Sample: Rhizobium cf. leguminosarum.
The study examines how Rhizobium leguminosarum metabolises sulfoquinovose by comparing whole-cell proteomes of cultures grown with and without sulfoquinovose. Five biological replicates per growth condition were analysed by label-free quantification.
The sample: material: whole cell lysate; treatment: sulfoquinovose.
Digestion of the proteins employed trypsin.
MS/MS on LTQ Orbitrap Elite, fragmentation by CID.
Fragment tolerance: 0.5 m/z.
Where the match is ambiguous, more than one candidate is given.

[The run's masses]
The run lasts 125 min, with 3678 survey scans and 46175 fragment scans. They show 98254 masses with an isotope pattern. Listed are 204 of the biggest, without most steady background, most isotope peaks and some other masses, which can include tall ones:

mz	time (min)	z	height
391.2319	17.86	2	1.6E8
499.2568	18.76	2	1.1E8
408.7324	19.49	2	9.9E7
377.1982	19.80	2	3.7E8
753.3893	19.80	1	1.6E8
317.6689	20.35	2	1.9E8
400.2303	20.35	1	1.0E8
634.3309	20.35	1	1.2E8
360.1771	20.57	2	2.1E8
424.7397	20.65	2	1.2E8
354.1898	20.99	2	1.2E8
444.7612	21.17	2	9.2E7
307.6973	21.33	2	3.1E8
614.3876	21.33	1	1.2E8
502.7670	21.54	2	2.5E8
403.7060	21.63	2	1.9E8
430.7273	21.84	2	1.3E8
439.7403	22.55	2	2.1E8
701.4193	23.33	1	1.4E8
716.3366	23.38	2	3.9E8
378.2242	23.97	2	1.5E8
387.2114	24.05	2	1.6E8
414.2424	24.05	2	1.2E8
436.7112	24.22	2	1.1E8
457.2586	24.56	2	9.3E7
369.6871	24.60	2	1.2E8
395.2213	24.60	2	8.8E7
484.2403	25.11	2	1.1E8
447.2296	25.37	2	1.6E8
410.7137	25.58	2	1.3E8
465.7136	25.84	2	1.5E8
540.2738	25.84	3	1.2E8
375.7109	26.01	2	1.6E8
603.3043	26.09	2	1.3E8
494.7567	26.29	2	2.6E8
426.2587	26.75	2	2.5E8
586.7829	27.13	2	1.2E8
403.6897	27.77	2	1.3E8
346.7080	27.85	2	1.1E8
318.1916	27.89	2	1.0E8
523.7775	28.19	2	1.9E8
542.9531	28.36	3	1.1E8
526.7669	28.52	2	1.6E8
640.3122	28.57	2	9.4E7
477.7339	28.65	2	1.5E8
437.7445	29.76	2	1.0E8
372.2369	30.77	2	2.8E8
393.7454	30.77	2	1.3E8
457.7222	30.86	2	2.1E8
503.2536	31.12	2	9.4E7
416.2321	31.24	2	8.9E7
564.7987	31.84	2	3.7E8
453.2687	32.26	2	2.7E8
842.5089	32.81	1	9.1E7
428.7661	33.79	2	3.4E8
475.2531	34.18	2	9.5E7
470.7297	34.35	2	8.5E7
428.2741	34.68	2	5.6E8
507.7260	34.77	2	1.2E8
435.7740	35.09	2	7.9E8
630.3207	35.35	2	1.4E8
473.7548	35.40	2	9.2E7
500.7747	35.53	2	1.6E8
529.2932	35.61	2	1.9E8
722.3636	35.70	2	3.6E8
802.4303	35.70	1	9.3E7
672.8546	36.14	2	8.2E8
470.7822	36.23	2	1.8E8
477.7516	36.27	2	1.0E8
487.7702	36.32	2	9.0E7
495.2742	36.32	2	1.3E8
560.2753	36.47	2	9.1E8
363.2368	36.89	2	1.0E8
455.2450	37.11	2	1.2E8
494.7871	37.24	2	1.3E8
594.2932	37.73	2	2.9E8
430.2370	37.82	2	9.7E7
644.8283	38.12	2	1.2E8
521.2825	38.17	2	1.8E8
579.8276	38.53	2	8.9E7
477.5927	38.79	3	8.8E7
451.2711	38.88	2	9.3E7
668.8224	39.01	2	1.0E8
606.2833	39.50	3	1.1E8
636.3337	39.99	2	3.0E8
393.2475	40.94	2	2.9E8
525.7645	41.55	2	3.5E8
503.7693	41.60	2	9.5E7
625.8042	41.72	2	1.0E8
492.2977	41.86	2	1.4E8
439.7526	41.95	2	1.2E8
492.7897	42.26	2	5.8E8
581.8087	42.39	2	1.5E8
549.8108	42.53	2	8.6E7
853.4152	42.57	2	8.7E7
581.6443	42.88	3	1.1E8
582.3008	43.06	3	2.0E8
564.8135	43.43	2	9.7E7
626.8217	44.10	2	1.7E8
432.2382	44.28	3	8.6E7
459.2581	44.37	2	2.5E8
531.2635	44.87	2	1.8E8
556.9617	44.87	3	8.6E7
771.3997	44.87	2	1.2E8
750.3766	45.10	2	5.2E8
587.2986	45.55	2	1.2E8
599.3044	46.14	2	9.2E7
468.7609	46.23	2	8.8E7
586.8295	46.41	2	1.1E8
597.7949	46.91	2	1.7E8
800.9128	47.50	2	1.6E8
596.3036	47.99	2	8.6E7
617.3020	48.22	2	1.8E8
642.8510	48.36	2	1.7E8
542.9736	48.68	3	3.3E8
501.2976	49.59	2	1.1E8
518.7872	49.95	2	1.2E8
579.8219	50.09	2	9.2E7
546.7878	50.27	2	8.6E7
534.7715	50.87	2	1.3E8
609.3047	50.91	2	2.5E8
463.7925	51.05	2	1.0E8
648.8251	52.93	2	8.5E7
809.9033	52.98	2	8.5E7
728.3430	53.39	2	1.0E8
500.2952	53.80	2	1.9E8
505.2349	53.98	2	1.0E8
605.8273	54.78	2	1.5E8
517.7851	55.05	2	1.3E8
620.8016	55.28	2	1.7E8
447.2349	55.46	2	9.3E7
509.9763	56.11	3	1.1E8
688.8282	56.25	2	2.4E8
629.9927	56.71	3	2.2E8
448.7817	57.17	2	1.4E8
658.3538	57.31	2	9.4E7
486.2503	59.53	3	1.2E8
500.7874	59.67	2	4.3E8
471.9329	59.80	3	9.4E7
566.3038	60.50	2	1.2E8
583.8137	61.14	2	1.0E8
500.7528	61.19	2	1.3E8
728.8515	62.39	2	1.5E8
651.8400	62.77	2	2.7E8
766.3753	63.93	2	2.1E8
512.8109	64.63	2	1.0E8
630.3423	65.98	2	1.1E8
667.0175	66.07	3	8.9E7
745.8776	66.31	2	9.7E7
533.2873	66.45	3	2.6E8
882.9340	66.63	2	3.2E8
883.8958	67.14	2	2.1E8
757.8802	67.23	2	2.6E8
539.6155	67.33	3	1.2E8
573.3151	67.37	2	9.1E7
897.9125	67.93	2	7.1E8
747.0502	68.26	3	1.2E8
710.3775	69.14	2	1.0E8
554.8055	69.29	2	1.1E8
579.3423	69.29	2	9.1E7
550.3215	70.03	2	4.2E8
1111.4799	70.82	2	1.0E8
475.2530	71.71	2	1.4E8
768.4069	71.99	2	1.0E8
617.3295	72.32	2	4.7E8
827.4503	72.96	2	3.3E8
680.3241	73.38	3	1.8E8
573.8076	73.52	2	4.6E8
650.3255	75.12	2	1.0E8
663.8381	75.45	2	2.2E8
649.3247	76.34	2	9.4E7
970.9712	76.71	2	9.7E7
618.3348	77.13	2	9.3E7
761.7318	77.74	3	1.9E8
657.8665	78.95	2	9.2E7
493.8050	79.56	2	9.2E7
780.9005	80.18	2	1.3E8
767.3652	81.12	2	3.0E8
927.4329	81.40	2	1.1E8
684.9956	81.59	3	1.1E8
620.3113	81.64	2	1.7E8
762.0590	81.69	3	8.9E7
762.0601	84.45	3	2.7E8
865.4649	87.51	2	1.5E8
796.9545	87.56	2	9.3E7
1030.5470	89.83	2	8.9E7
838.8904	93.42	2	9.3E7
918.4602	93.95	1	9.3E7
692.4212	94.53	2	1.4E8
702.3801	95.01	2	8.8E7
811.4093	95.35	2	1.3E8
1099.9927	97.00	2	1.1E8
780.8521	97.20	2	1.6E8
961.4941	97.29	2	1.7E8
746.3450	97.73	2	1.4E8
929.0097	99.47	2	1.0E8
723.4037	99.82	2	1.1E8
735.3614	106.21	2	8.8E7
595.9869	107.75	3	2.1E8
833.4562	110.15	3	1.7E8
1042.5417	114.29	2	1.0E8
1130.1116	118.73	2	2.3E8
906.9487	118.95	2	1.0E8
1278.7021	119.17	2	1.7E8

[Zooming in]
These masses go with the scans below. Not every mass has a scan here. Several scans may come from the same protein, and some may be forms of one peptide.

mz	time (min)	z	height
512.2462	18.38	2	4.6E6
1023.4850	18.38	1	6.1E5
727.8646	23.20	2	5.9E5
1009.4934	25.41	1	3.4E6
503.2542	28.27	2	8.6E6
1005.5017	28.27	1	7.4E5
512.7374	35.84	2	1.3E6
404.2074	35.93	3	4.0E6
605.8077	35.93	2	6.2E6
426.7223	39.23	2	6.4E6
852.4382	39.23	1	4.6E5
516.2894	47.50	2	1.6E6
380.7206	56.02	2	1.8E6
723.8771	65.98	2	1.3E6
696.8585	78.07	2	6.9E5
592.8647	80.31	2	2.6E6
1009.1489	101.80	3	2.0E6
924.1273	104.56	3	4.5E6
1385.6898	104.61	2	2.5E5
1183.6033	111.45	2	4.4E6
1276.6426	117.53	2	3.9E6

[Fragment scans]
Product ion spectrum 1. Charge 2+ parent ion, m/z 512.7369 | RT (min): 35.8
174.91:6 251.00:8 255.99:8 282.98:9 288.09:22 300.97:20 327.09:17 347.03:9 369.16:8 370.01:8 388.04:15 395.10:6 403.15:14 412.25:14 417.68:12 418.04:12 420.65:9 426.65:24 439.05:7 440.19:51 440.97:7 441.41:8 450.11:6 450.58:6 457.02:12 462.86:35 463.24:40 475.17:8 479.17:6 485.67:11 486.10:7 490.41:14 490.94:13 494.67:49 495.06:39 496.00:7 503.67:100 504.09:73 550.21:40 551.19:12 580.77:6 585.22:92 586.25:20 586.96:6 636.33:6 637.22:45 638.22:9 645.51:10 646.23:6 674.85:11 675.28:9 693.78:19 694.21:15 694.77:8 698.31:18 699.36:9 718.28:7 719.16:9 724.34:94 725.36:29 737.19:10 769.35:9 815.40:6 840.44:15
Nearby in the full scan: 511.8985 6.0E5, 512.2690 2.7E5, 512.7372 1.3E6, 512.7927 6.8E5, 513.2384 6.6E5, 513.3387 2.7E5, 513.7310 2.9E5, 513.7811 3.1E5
Peptide: DGQSSFDLR (98%)
Source protein: Uncharacterized protein (BMW22_15450, A0A1L3ZB01, Rhizobium leguminosarum)
Assignments: 174.91 = y1 +R | 288.09 = y2 +L | 403.15 = y3 +D | 550.21 = y4 +F | 637.22 = y5 +S | 724.34 = y6 +S | 426.65 = y7++ +Q | 300.97 = b3 +DGQ | 388.04 = b4 +S | 475.17 = b5 +S | 737.19 = b7 +FD | 282.98 = b3-H2O | 370.01 = b4-H2O | 457.02 = b5-H2O | 719.16 = b7-H2O | 503.67 = prec-H2O++ | 551.19 = y4 13C | 638.22 = y5 13C | 725.36 = y6 13C

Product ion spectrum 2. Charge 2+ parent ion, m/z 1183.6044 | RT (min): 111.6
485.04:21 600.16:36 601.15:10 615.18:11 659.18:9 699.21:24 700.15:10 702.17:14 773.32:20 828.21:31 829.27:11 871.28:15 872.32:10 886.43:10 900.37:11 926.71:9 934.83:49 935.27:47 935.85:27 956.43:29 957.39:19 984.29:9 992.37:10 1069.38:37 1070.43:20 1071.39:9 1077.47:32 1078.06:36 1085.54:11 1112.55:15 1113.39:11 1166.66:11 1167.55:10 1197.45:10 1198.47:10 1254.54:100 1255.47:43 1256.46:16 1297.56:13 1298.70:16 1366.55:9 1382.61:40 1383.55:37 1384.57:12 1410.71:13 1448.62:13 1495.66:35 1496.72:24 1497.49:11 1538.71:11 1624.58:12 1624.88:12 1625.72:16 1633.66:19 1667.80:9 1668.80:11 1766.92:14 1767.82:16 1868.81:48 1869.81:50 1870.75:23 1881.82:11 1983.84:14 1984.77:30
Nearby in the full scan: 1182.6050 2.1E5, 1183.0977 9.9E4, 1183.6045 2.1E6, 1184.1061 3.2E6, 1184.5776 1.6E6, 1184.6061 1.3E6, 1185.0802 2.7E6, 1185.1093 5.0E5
Peptide: LVGIDPFELQGQLQEVDYFR (99%)
Source protein: Class I SAM-dependent methyltransferase (GR204_02510, A0A6P0B135, Rhizobium leguminosarum)
Assignments: 485.04 = y3 +YFR | 600.16 = y4 +D | 699.21 = y5 +V | 828.21 = y6 +E | 1069.38 = y8 +LQ | 1197.45 = y9 +Q | 1254.54 = y10 +G | 1382.61 = y11 +Q | 1495.66 = y12 +L | 1624.58 = y13 +E | 886.43 = y14++ +F | 1868.81 = y15 +P | 934.83 = y15++ | 1983.84 = y16 +D | 992.37 = y16++ | 1077.47 = y18++ +GI | 871.28 = b8 | 984.29 = b9 +L | 1112.55 = b10 +Q | 1297.56 = b12 +GQ | 1410.71 = b13 +L | 1538.71 = b14 +Q | 1667.80 = b15 +E | 1766.92 = b16 +V | 1881.82 = b17 +D | 956.43 = y7 or a9 | 601.15 = y4 13C | 700.15 = y5 13C | 829.27 = y6 13C | 872.32 = b8 13C | 1070.43 = y8 13C | 1113.39 = b10 13C | 1255.47 = y10 13C | 1383.55 = y11 13C | 1496.72 = y12 13C | 1668.80 = b15 13C | 1767.82 = b16 13C | 1869.81 = y15 13C

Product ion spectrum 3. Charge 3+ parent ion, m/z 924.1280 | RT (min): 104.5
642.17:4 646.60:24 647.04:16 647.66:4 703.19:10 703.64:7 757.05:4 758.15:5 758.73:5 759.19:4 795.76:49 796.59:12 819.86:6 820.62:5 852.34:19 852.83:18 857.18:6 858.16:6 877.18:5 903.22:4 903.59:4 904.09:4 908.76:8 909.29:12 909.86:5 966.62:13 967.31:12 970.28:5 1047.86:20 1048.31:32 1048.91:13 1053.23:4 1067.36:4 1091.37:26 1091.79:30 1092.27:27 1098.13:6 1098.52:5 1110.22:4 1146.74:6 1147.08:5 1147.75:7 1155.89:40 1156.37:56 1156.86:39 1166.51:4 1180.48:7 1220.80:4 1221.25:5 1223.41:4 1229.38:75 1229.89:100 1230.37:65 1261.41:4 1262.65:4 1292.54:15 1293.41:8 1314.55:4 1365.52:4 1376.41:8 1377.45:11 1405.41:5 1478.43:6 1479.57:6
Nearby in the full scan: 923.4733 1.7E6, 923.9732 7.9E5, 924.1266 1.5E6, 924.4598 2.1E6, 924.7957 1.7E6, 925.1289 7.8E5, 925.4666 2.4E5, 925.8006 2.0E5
Peptide: AAGLFESYDILGQLPEYEHSYVLR (99%)
Source protein: Class I SAM-dependent methyltransferase (GR204_02510, A0A6P0B135, Rhizobium leguminosarum)
Assignments: 903.59 = y7 | 1292.54 = y10 +PEY | 647.04 = y10++ | 795.76 = y13++ +GQL | 909.29 = y15++ +IL | 966.62 = y16++ +D | 1048.31 = y17++ +Y | 1091.79 = y18++ +S | 1156.37 = y19++ +E | 1229.89 = y20++ +F | 1180.48 = b11 | 1365.52 = b13 +GQ | 852.83 = b16++ or y14++ | 1293.41 = y10 13C

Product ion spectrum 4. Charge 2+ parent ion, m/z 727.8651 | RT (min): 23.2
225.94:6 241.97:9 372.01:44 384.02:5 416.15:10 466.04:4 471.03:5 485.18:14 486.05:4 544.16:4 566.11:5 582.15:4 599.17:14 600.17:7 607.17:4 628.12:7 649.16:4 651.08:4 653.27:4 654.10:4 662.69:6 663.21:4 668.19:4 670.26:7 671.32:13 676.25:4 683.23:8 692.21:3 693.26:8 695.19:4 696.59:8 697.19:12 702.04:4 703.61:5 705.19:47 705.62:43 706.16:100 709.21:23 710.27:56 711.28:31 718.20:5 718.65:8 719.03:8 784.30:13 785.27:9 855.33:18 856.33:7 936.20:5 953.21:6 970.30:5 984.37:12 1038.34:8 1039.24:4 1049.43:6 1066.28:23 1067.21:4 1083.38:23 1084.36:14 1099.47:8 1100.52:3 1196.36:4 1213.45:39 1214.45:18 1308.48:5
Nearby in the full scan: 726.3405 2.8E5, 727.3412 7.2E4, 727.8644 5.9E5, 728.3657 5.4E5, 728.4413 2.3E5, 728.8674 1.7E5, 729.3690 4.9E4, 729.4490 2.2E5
Peptide: IQNDEANANLPQK (99%)
Source protein: Uncharacterized protein (BMW22_15450, A0A1L3ZB01, Rhizobium leguminosarum)
Assignments: 372.01 = y3 +PQK | 485.18 = y4 +L | 599.17 = y5 +N | 670.26 = y6 +A | 784.30 = y7 +N | 855.33 = y8 +A | 984.37 = y9 +E | 1099.47 = y10 +D | 1213.45 = y11 +N | 607.17 = y11++ | 241.97 = b2 +IQ | 471.03 = b4 +ND | 600.17 = b5 +E | 970.30 = b9 | 1083.38 = b10 +L | 1308.48 = b12 +PQ | 1196.36 = y11-NH3 | 953.21 = b9-NH3 | 1066.28 = b10-NH3 | 671.32 = y12++ or b6 | 719.03 = prec-H2O++ | 486.05 = y4 13C | 1067.21 = b10-NH3 13C | 1084.36 = b10 13C | 1100.52 = y10 13C | 1214.45 = y11 13C

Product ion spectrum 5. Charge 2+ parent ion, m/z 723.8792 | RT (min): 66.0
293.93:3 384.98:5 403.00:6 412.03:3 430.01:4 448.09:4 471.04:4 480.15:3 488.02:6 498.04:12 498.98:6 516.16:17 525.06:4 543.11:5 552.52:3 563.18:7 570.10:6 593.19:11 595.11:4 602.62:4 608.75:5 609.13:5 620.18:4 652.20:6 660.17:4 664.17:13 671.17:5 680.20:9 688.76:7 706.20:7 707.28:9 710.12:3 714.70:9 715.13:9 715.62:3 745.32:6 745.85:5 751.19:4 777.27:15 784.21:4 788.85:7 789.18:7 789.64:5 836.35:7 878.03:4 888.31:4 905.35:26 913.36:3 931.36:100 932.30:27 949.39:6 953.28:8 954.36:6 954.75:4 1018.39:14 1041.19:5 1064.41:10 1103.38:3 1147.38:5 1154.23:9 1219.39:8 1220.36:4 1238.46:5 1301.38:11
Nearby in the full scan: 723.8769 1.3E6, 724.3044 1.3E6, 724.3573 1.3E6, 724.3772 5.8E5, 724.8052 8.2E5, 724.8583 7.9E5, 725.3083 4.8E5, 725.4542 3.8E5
Peptide: LSDSLPLTDGAVMK (40%); else other (60%)
Source protein: Uncharacterized protein (BMW22_15450, A0A1L3ZB01, Rhizobium leguminosarum), if the peptide is right
Assignments: 448.09 = y4 | 620.18 = y6 +DG | 931.36 = y9 +PLT | 516.16 = b5 | 498.04 = b5-H2O | 715.13 = prec-H2O++ | 932.30 = y9 13C

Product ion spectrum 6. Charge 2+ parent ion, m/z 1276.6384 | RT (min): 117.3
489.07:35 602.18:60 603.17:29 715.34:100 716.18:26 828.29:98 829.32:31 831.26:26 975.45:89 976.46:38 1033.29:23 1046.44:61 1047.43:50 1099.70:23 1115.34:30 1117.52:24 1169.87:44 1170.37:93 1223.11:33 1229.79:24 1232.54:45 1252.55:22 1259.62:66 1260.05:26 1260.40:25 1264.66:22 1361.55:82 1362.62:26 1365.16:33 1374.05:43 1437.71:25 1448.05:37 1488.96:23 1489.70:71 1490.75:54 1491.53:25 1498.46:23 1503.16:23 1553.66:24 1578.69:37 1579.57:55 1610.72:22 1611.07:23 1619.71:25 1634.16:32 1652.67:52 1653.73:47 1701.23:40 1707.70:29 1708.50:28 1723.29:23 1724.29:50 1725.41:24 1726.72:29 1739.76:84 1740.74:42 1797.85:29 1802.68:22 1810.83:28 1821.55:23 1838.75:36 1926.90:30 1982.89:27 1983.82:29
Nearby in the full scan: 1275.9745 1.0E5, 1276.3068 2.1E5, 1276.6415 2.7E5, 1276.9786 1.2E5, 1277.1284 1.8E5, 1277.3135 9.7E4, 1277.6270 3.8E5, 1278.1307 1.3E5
Peptide: unidentified

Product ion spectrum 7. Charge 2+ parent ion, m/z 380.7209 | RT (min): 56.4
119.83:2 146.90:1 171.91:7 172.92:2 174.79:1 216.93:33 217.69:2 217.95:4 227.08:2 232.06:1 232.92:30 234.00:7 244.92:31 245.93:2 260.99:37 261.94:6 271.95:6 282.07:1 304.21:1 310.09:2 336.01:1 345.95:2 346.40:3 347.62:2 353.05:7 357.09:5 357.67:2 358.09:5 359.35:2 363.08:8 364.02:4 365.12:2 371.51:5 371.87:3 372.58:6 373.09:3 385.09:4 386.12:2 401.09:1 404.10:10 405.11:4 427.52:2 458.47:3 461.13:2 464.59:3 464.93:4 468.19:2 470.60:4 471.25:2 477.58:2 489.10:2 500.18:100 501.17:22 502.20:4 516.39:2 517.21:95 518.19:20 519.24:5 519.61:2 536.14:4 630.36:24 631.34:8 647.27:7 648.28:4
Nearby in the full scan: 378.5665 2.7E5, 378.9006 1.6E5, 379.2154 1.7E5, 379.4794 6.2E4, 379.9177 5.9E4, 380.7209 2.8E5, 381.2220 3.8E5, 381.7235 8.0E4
Peptide: no reliable match

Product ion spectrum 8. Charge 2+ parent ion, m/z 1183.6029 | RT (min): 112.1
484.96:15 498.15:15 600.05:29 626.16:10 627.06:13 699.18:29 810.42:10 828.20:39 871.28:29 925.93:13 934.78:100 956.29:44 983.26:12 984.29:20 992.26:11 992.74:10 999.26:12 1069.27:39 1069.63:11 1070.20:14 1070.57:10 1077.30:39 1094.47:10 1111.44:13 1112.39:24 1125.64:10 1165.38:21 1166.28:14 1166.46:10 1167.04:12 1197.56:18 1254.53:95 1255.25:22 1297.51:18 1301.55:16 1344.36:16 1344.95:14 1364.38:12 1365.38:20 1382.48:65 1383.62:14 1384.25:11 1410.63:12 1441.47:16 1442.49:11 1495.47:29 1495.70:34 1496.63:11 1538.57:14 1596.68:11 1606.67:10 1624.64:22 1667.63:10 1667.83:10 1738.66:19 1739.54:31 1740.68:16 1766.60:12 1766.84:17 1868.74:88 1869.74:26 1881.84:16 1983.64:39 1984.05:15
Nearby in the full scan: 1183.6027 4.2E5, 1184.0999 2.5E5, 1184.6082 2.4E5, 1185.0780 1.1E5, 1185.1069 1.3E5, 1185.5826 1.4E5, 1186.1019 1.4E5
The same precursor as scan 2. The peaks in common include scan 2's y11, y12, y13, y15, y15++, y16, y16++ and y18++.
Peptide: LVGIDPFELQGQLQEVDYFR (99%)
Source protein: Class I SAM-dependent methyltransferase (GR204_02510, A0A6P0B135, Rhizobium leguminosarum)
Assignments: 484.96 = y3 +YFR | 600.05 = y4 +D | 699.18 = y5 +V | 828.20 = y6 +E | 956.29 = y7 +Q | 1069.27 = y8 +L | 1197.56 = y9 +Q | 1254.53 = y10 +G | 1382.48 = y11 +Q | 1495.70 = y12 +L | 1624.64 = y13 +E | 1868.74 = y15 +PF | 934.78 = y15++ | 1983.64 = y16 +D | 992.26 = y16++ | 1077.30 = y18++ +GI | 498.15 = b5 | 871.28 = b8 +PFE | 984.29 = b9 +L | 1112.39 = b10 +Q | 1297.51 = b12 +GQ | 1410.63 = b13 +L | 1538.57 = b14 +Q | 1667.63 = b15 +E | 1766.84 = b16 +V | 1881.84 = b17 +D | 925.93 = y15-H2O++ | 1094.47 = b10-H2O | 1383.62 = y11 13C | 1496.63 = y12 13C | 1869.74 = y15 13C

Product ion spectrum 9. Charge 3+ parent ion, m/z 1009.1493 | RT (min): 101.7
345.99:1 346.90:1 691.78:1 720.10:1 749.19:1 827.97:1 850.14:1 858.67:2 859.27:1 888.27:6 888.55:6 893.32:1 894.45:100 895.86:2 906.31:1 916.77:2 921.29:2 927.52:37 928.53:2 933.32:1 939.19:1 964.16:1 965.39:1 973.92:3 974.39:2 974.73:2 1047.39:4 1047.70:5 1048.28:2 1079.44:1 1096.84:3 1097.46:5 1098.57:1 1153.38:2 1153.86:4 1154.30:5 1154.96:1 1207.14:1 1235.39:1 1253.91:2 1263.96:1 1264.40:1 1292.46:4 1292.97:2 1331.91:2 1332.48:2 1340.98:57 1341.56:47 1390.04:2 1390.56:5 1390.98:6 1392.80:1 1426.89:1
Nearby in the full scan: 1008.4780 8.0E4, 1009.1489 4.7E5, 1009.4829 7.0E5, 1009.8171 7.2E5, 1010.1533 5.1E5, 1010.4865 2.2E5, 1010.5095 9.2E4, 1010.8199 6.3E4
Peptide: FVVPGGYIVFDDYGDFAHSPEVGPAVDR (99%)
Source protein: Class I SAM-dependent methyltransferase (GR204_02510, A0A6P0B135, Rhizobium leguminosarum)
Assignments: 916.77 = y17++ | 973.92 = y18++ +D | 1047.70 = y19++ +F | 1097.46 = y20++ +V | 1153.86 = y21++ +I | 1340.98 = y25++ | 894.45 = y25+++ | 1390.56 = y26++ +V | 927.52 = y26+++

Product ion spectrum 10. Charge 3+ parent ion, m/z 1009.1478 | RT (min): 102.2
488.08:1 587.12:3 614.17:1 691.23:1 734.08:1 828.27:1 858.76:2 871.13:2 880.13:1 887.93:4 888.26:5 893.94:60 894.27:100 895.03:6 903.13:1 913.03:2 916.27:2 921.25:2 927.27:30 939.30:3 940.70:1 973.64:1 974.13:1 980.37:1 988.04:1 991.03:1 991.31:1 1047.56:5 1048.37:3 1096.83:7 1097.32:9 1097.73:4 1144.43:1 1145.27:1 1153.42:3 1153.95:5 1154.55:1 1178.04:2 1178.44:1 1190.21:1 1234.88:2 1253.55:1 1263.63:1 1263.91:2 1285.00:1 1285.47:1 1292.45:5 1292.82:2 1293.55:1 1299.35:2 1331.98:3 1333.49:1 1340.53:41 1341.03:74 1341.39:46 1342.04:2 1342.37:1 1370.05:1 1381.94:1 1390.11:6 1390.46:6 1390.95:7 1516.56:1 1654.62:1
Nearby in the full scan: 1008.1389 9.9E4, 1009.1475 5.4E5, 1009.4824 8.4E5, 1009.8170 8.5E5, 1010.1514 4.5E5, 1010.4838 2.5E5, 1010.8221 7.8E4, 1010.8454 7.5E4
The same precursor as scan 9. Recurring here: that scan's y19++, y20++, y21++, y25++, y25+++, y26++ and y26+++.
Peptide: FVVPGGYIVFDDYGDFAHSPEVGPAVDR (85%); else other (15%)
Source protein: Class I SAM-dependent methyltransferase (GR204_02510, A0A6P0B135, Rhizobium leguminosarum)
Assignments: 939.30 = y9 | 858.76 = y16++ | 1047.56 = y19++ +FDD | 1097.32 = y20++ +V | 1153.95 = y21++ +I | 1341.03 = y25++ | 894.27 = y25+++ | 1390.46 = y26++ +V | 927.27 = y26+++

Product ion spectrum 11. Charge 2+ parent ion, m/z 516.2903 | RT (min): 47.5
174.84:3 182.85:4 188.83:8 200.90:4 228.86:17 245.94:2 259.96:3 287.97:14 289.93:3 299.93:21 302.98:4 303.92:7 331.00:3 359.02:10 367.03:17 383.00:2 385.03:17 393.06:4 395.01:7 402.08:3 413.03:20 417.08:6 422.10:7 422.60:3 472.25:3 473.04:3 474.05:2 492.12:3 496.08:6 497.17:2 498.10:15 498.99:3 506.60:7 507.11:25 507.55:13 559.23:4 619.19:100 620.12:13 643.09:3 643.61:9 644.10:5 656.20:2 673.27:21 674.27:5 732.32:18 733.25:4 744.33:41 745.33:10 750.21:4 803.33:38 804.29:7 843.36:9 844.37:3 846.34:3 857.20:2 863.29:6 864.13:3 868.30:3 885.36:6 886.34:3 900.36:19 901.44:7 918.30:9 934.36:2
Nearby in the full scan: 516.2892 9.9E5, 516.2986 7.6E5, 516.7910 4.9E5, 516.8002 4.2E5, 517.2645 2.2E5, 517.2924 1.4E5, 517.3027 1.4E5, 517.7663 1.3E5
Peptide: IDAITTLER (99%)
Source protein: Uncharacterized protein (BMW22_15450, A0A1L3ZB01, Rhizobium leguminosarum)
Assignments: 174.84 = y1 +R | 303.92 = y2 +E | 417.08 = y3 +L | 619.19 = y5 +TT | 732.32 = y6 +I | 367.03 = y6++ | 803.33 = y7 +A | 918.30 = y8 +D | 228.86 = b2 +ID | 299.93 = b3 +A | 413.03 = b4 +I | 857.20 = b8 | 900.36 = y8-H2O | 395.01 = b4-H2O | 496.08 = b5-H2O | 200.90 = a2 | 385.03 = a4 | 507.11 = prec-H2O++ | 497.17 = b5-H2O 13C | 620.12 = y5 13C | 733.25 = y6 13C | 804.29 = y7 13C

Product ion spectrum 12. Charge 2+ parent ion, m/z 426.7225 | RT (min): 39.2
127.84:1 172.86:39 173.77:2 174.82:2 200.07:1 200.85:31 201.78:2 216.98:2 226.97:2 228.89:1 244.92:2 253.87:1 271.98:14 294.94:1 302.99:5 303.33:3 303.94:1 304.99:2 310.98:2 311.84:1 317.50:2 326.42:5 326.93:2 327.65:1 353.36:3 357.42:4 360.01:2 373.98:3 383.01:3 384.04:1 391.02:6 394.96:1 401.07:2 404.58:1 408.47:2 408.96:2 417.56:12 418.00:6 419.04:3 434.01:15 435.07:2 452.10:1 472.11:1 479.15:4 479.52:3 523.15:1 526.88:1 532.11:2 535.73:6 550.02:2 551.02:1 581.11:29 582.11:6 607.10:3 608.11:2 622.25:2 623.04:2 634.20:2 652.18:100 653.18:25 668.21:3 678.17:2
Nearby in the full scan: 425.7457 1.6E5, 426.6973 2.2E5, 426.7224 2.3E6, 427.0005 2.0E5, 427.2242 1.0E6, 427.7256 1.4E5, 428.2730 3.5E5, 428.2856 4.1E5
Peptide: SLAFMQR (99%)
Source protein: Class I SAM-dependent methyltransferase (GR204_02510, A0A6P0B135, Rhizobium leguminosarum)
Assignments: 302.99 = y2 +QR | 434.01 = y3 +M | 581.11 = y4 +F | 652.18 = y5 +A | 383.01 = y6++ +L | 200.85 = b2 +SL | 271.98 = b3 +A | 419.04 = b4 +F | 550.02 = b5 +M | 678.17 = b6 +Q | 172.86 = a2 | 391.02 = a4 | 417.56 = prec-H2O++ | 435.07 = y3 13C | 551.02 = b5 13C | 582.11 = y4 13C | 653.18 = y5 13C

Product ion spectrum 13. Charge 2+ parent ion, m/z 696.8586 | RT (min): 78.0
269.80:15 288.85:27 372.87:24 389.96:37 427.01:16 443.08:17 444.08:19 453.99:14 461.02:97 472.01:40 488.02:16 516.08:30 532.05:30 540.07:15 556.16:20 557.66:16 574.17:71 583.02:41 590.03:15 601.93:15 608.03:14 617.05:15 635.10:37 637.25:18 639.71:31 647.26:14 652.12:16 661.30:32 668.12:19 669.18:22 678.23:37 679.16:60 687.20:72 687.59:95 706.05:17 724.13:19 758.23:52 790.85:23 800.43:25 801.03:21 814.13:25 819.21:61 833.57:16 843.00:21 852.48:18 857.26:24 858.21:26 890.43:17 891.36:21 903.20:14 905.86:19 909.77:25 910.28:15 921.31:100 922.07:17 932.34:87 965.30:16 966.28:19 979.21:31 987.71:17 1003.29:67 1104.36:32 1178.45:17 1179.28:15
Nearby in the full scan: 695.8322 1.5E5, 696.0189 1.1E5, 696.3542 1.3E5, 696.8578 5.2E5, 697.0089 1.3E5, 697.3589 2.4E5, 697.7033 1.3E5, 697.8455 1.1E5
Peptide: DAADVYAIIATNR (99%)
Source protein: Ribonuclease VapC (vapC, A0A7Y2R8U8, Rhizobium laguerreae)
Assignments: 288.85 = y2 +NR | 389.96 = y3 +T | 461.02 = y4 +A | 574.17 = y5 +I | 687.20 = y6 +I | 758.23 = y7 +A | 921.31 = y8 +Y | 372.87 = b4 | 472.01 = b5 +V | 635.10 = b6 +Y | 706.05 = b7 +A | 819.21 = b8 +I | 932.34 = b9 +I | 1003.29 = b10 +A | 1104.36 = b11 +T | 443.08 = y4-H2O | 556.16 = y5-H2O | 669.18 = y6-H2O | 453.99 = b5-H2O | 617.05 = b6-H2O | 444.08 = a5 or y4-NH3 | 687.59 = prec-H2O++

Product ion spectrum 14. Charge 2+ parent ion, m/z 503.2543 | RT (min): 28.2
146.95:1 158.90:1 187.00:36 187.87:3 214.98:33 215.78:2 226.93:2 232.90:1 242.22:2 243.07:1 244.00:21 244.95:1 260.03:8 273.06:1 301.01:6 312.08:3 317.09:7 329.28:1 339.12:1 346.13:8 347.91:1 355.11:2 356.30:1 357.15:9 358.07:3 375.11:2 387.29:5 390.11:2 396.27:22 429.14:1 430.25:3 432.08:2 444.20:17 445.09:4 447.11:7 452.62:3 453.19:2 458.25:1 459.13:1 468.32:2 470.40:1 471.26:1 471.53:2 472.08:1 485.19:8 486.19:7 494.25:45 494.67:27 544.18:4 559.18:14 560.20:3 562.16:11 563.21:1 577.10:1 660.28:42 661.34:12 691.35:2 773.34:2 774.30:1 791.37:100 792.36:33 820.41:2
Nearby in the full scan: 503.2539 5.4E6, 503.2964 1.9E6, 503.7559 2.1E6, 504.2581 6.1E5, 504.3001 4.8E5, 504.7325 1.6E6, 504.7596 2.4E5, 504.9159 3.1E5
Peptide: TLMTDPATR (85%); else other (15%)
Source protein: Class I SAM-dependent methyltransferase (GR204_02510, A0A6P0B135, Rhizobium leguminosarum)
Assignments: 444.20 = y4 | 559.18 = y5 +D | 660.28 = y6 +T | 791.37 = y7 +M | 396.27 = y7++ | 452.62 = y8++ +L | 214.98 = b2 +TL | 346.13 = b3 +M | 447.11 = b4 +T | 562.16 = b5 +D | 773.34 = y7-H2O | 544.18 = b5-H2O | 187.00 = a2 | 494.25 = prec-H2O++ | 445.09 = y4 13C | 560.20 = y5 13C | 563.21 = b5 13C | 661.34 = y6 13C | 792.36 = y7 13C

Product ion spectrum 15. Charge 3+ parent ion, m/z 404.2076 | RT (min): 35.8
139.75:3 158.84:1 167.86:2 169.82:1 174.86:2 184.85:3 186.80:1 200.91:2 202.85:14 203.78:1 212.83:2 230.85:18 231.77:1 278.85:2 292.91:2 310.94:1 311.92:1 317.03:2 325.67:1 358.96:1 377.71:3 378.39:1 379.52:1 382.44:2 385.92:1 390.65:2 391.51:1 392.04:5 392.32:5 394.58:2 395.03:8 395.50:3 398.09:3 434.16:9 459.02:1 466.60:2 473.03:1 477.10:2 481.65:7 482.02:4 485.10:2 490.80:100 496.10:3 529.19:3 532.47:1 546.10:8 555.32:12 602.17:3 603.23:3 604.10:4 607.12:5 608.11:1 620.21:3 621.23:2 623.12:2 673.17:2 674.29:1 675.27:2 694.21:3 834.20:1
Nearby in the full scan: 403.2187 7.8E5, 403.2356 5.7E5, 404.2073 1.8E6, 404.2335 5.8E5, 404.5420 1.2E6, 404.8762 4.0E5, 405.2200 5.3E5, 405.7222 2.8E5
Peptide: TELSFHSYVK (99%)
Source protein: Class I SAM-dependent methyltransferase (GR204_02510, A0A6P0B135, Rhizobium leguminosarum)
Assignments: 496.10 = y4 | 390.65 = y6++ +FH | 434.16 = y7++ +S | 490.80 = y8++ +L | 555.32 = y9++ +E | 230.85 = b2 +TE | 392.32 = y3-NH3 | 202.85 = a2

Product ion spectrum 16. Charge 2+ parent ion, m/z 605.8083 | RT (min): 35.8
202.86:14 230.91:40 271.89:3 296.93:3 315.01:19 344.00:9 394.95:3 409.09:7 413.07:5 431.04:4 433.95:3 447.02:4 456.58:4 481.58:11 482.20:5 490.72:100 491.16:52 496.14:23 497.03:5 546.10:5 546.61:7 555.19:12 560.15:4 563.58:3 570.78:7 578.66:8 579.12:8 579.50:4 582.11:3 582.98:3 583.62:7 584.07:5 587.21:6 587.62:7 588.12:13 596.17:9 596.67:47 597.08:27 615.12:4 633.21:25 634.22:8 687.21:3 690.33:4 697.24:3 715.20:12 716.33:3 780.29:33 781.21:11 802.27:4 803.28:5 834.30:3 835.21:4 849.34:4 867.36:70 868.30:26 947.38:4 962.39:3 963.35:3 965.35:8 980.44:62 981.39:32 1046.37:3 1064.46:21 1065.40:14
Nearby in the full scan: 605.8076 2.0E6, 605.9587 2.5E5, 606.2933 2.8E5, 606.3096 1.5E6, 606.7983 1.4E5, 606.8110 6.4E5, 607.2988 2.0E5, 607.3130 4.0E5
The same neutral mass as scan 15, in a different charge state and at about the same time. The peaks in common include scan 15's b2, y4, y8++ and y9++.
Peptide: TELSFHSYVK (99%)
Source protein: Class I SAM-dependent methyltransferase (GR204_02510, A0A6P0B135, Rhizobium leguminosarum)
Assignments: 409.09 = y3 +YVK | 496.14 = y4 +S | 633.21 = y5 +H | 780.29 = y6 +F | 867.36 = y7 +S | 980.44 = y8 +L | 490.72 = y8++ | 555.19 = y9++ +E | 230.91 = b2 +TE | 344.00 = b3 +L | 431.04 = b4 +S | 715.20 = b6 +FH | 802.27 = b7 +S | 965.35 = b8 +Y | 1064.46 = b9 +V | 849.34 = y7-H2O | 962.39 = y8-H2O | 963.35 = y8-NH3 | 413.07 = b4-H2O | 560.15 = b5-H2O | 697.24 = b6-H2O | 947.38 = b8-H2O | 1046.37 = b9-H2O | 202.86 = a2 | 687.21 = a6 | 596.67 = prec-H2O++ | 497.03 = y4 13C | 634.22 = y5 13C | 716.33 = b6 13C | 781.21 = y6 13C | 868.30 = y7 13C | 981.39 = y8 13C | 1065.40 = b9 13C

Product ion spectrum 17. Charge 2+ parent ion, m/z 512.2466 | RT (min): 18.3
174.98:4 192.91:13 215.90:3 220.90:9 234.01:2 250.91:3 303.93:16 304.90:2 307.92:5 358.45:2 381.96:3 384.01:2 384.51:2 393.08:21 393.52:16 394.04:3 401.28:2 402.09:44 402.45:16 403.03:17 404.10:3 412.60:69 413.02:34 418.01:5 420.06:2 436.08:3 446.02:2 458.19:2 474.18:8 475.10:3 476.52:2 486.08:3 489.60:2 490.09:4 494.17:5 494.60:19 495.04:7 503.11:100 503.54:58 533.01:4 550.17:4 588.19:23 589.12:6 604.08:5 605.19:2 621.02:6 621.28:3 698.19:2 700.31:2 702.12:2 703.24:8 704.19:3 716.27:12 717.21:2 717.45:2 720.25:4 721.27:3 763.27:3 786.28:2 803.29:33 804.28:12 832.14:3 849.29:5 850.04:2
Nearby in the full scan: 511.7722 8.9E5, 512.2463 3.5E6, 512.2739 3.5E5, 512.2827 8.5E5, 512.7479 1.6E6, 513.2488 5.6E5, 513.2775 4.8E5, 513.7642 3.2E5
Peptide: GYSQNAVER (99%)
Source protein: Class I SAM-dependent methyltransferase (GR204_02510, A0A6P0B135, Rhizobium leguminosarum)
Assignments: 174.98 = y1 +R | 303.93 = y2 +E | 474.18 = y4 +AV | 588.19 = y5 +N | 716.27 = y6 +Q | 803.29 = y7 +S | 402.09 = y7++ | 220.90 = b2 +GY | 307.92 = b3 +S | 436.08 = b4 +Q | 550.17 = b5 +N | 621.28 = b6 +A | 720.25 = b7 +V | 849.29 = b8 +E | 786.28 = y7-NH3 | 393.08 = y7-H2O++ | 418.01 = b4-H2O | 533.01 = b5-NH3 | 604.08 = b6-NH3 | 703.24 = b7-NH3 | 192.91 = a2 | 503.11 = prec-H2O++ | 475.10 = y4 13C | 589.12 = y5 13C | 605.19 = b6-NH3 13C | 704.19 = b7-NH3 13C | 717.21 = y6 13C | 804.28 = y7 13C

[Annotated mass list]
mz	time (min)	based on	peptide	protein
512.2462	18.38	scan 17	GYSQNAVER	Class I SAM-dependent methyltransferase (A0A6P0B135)
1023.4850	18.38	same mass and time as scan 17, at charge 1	GYSQNAVER	Class I SAM-dependent methyltransferase (A0A6P0B135)
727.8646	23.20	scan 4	IQNDEANANLPQK	Uncharacterized protein (A0A1L3ZB01)
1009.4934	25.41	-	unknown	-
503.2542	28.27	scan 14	TLMTDPATR	Class I SAM-dependent methyltransferase (A0A6P0B135)
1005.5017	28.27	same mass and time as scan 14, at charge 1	TLMTDPATR	Class I SAM-dependent methyltransferase (A0A6P0B135)
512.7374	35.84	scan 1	DGQSSFDLR	Uncharacterized protein (A0A1L3ZB01)
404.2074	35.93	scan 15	TELSFHSYVK	Class I SAM-dependent methyltransferase (A0A6P0B135)
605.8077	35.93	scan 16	TELSFHSYVK	Class I SAM-dependent methyltransferase (A0A6P0B135)
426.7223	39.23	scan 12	SLAFMQR	Class I SAM-dependent methyltransferase (A0A6P0B135)
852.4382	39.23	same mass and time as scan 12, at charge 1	SLAFMQR	Class I SAM-dependent methyltransferase (A0A6P0B135)
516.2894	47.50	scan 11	IDAITTLER	Uncharacterized protein (A0A1L3ZB01)
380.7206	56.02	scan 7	unknown	-
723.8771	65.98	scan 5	LSDSLPLTDGAVMK (only a guess)	Uncharacterized protein (A0A1L3ZB01), if the peptide is right
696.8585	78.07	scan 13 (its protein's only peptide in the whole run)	DAADVYAIIATNR	vapC (rests on one peptide)
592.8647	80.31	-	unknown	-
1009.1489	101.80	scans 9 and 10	FVVPGGYIVFDDYGDFAHSPEVGPAVDR	Class I SAM-dependent methyltransferase (A0A6P0B135)
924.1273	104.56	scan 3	AAGLFESYDILGQLPEYEHSYVLR	Class I SAM-dependent methyltransferase (A0A6P0B135)
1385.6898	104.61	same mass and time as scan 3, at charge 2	AAGLFESYDILGQLPEYEHSYVLR	Class I SAM-dependent methyltransferase (A0A6P0B135)
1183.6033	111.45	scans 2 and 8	LVGIDPFELQGQLQEVDYFR	Class I SAM-dependent methyltransferase (A0A6P0B135)
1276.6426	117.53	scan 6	unknown	-

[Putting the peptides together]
- Scans 1, 4 and 11: 3 peptides of Uncharacterized protein (BMW22_15450, A0A1L3ZB01, Rhizobium leguminosarum). These scans cover residues 63-84 and 142-150 of its 155 residues. Scan 5 may belong here too.
- Scans 2, 3, 8, 9, 10, 12, 14, 15, 16 and 17: 7 peptides of Class I SAM-dependent methyltransferase (GR204_02510, A0A6P0B135, Rhizobium leguminosarum). These scans cover residues 6-14, 43-52, 78-84, 92-111, 123-131, 163-190 and 193-216 of its 218 residues.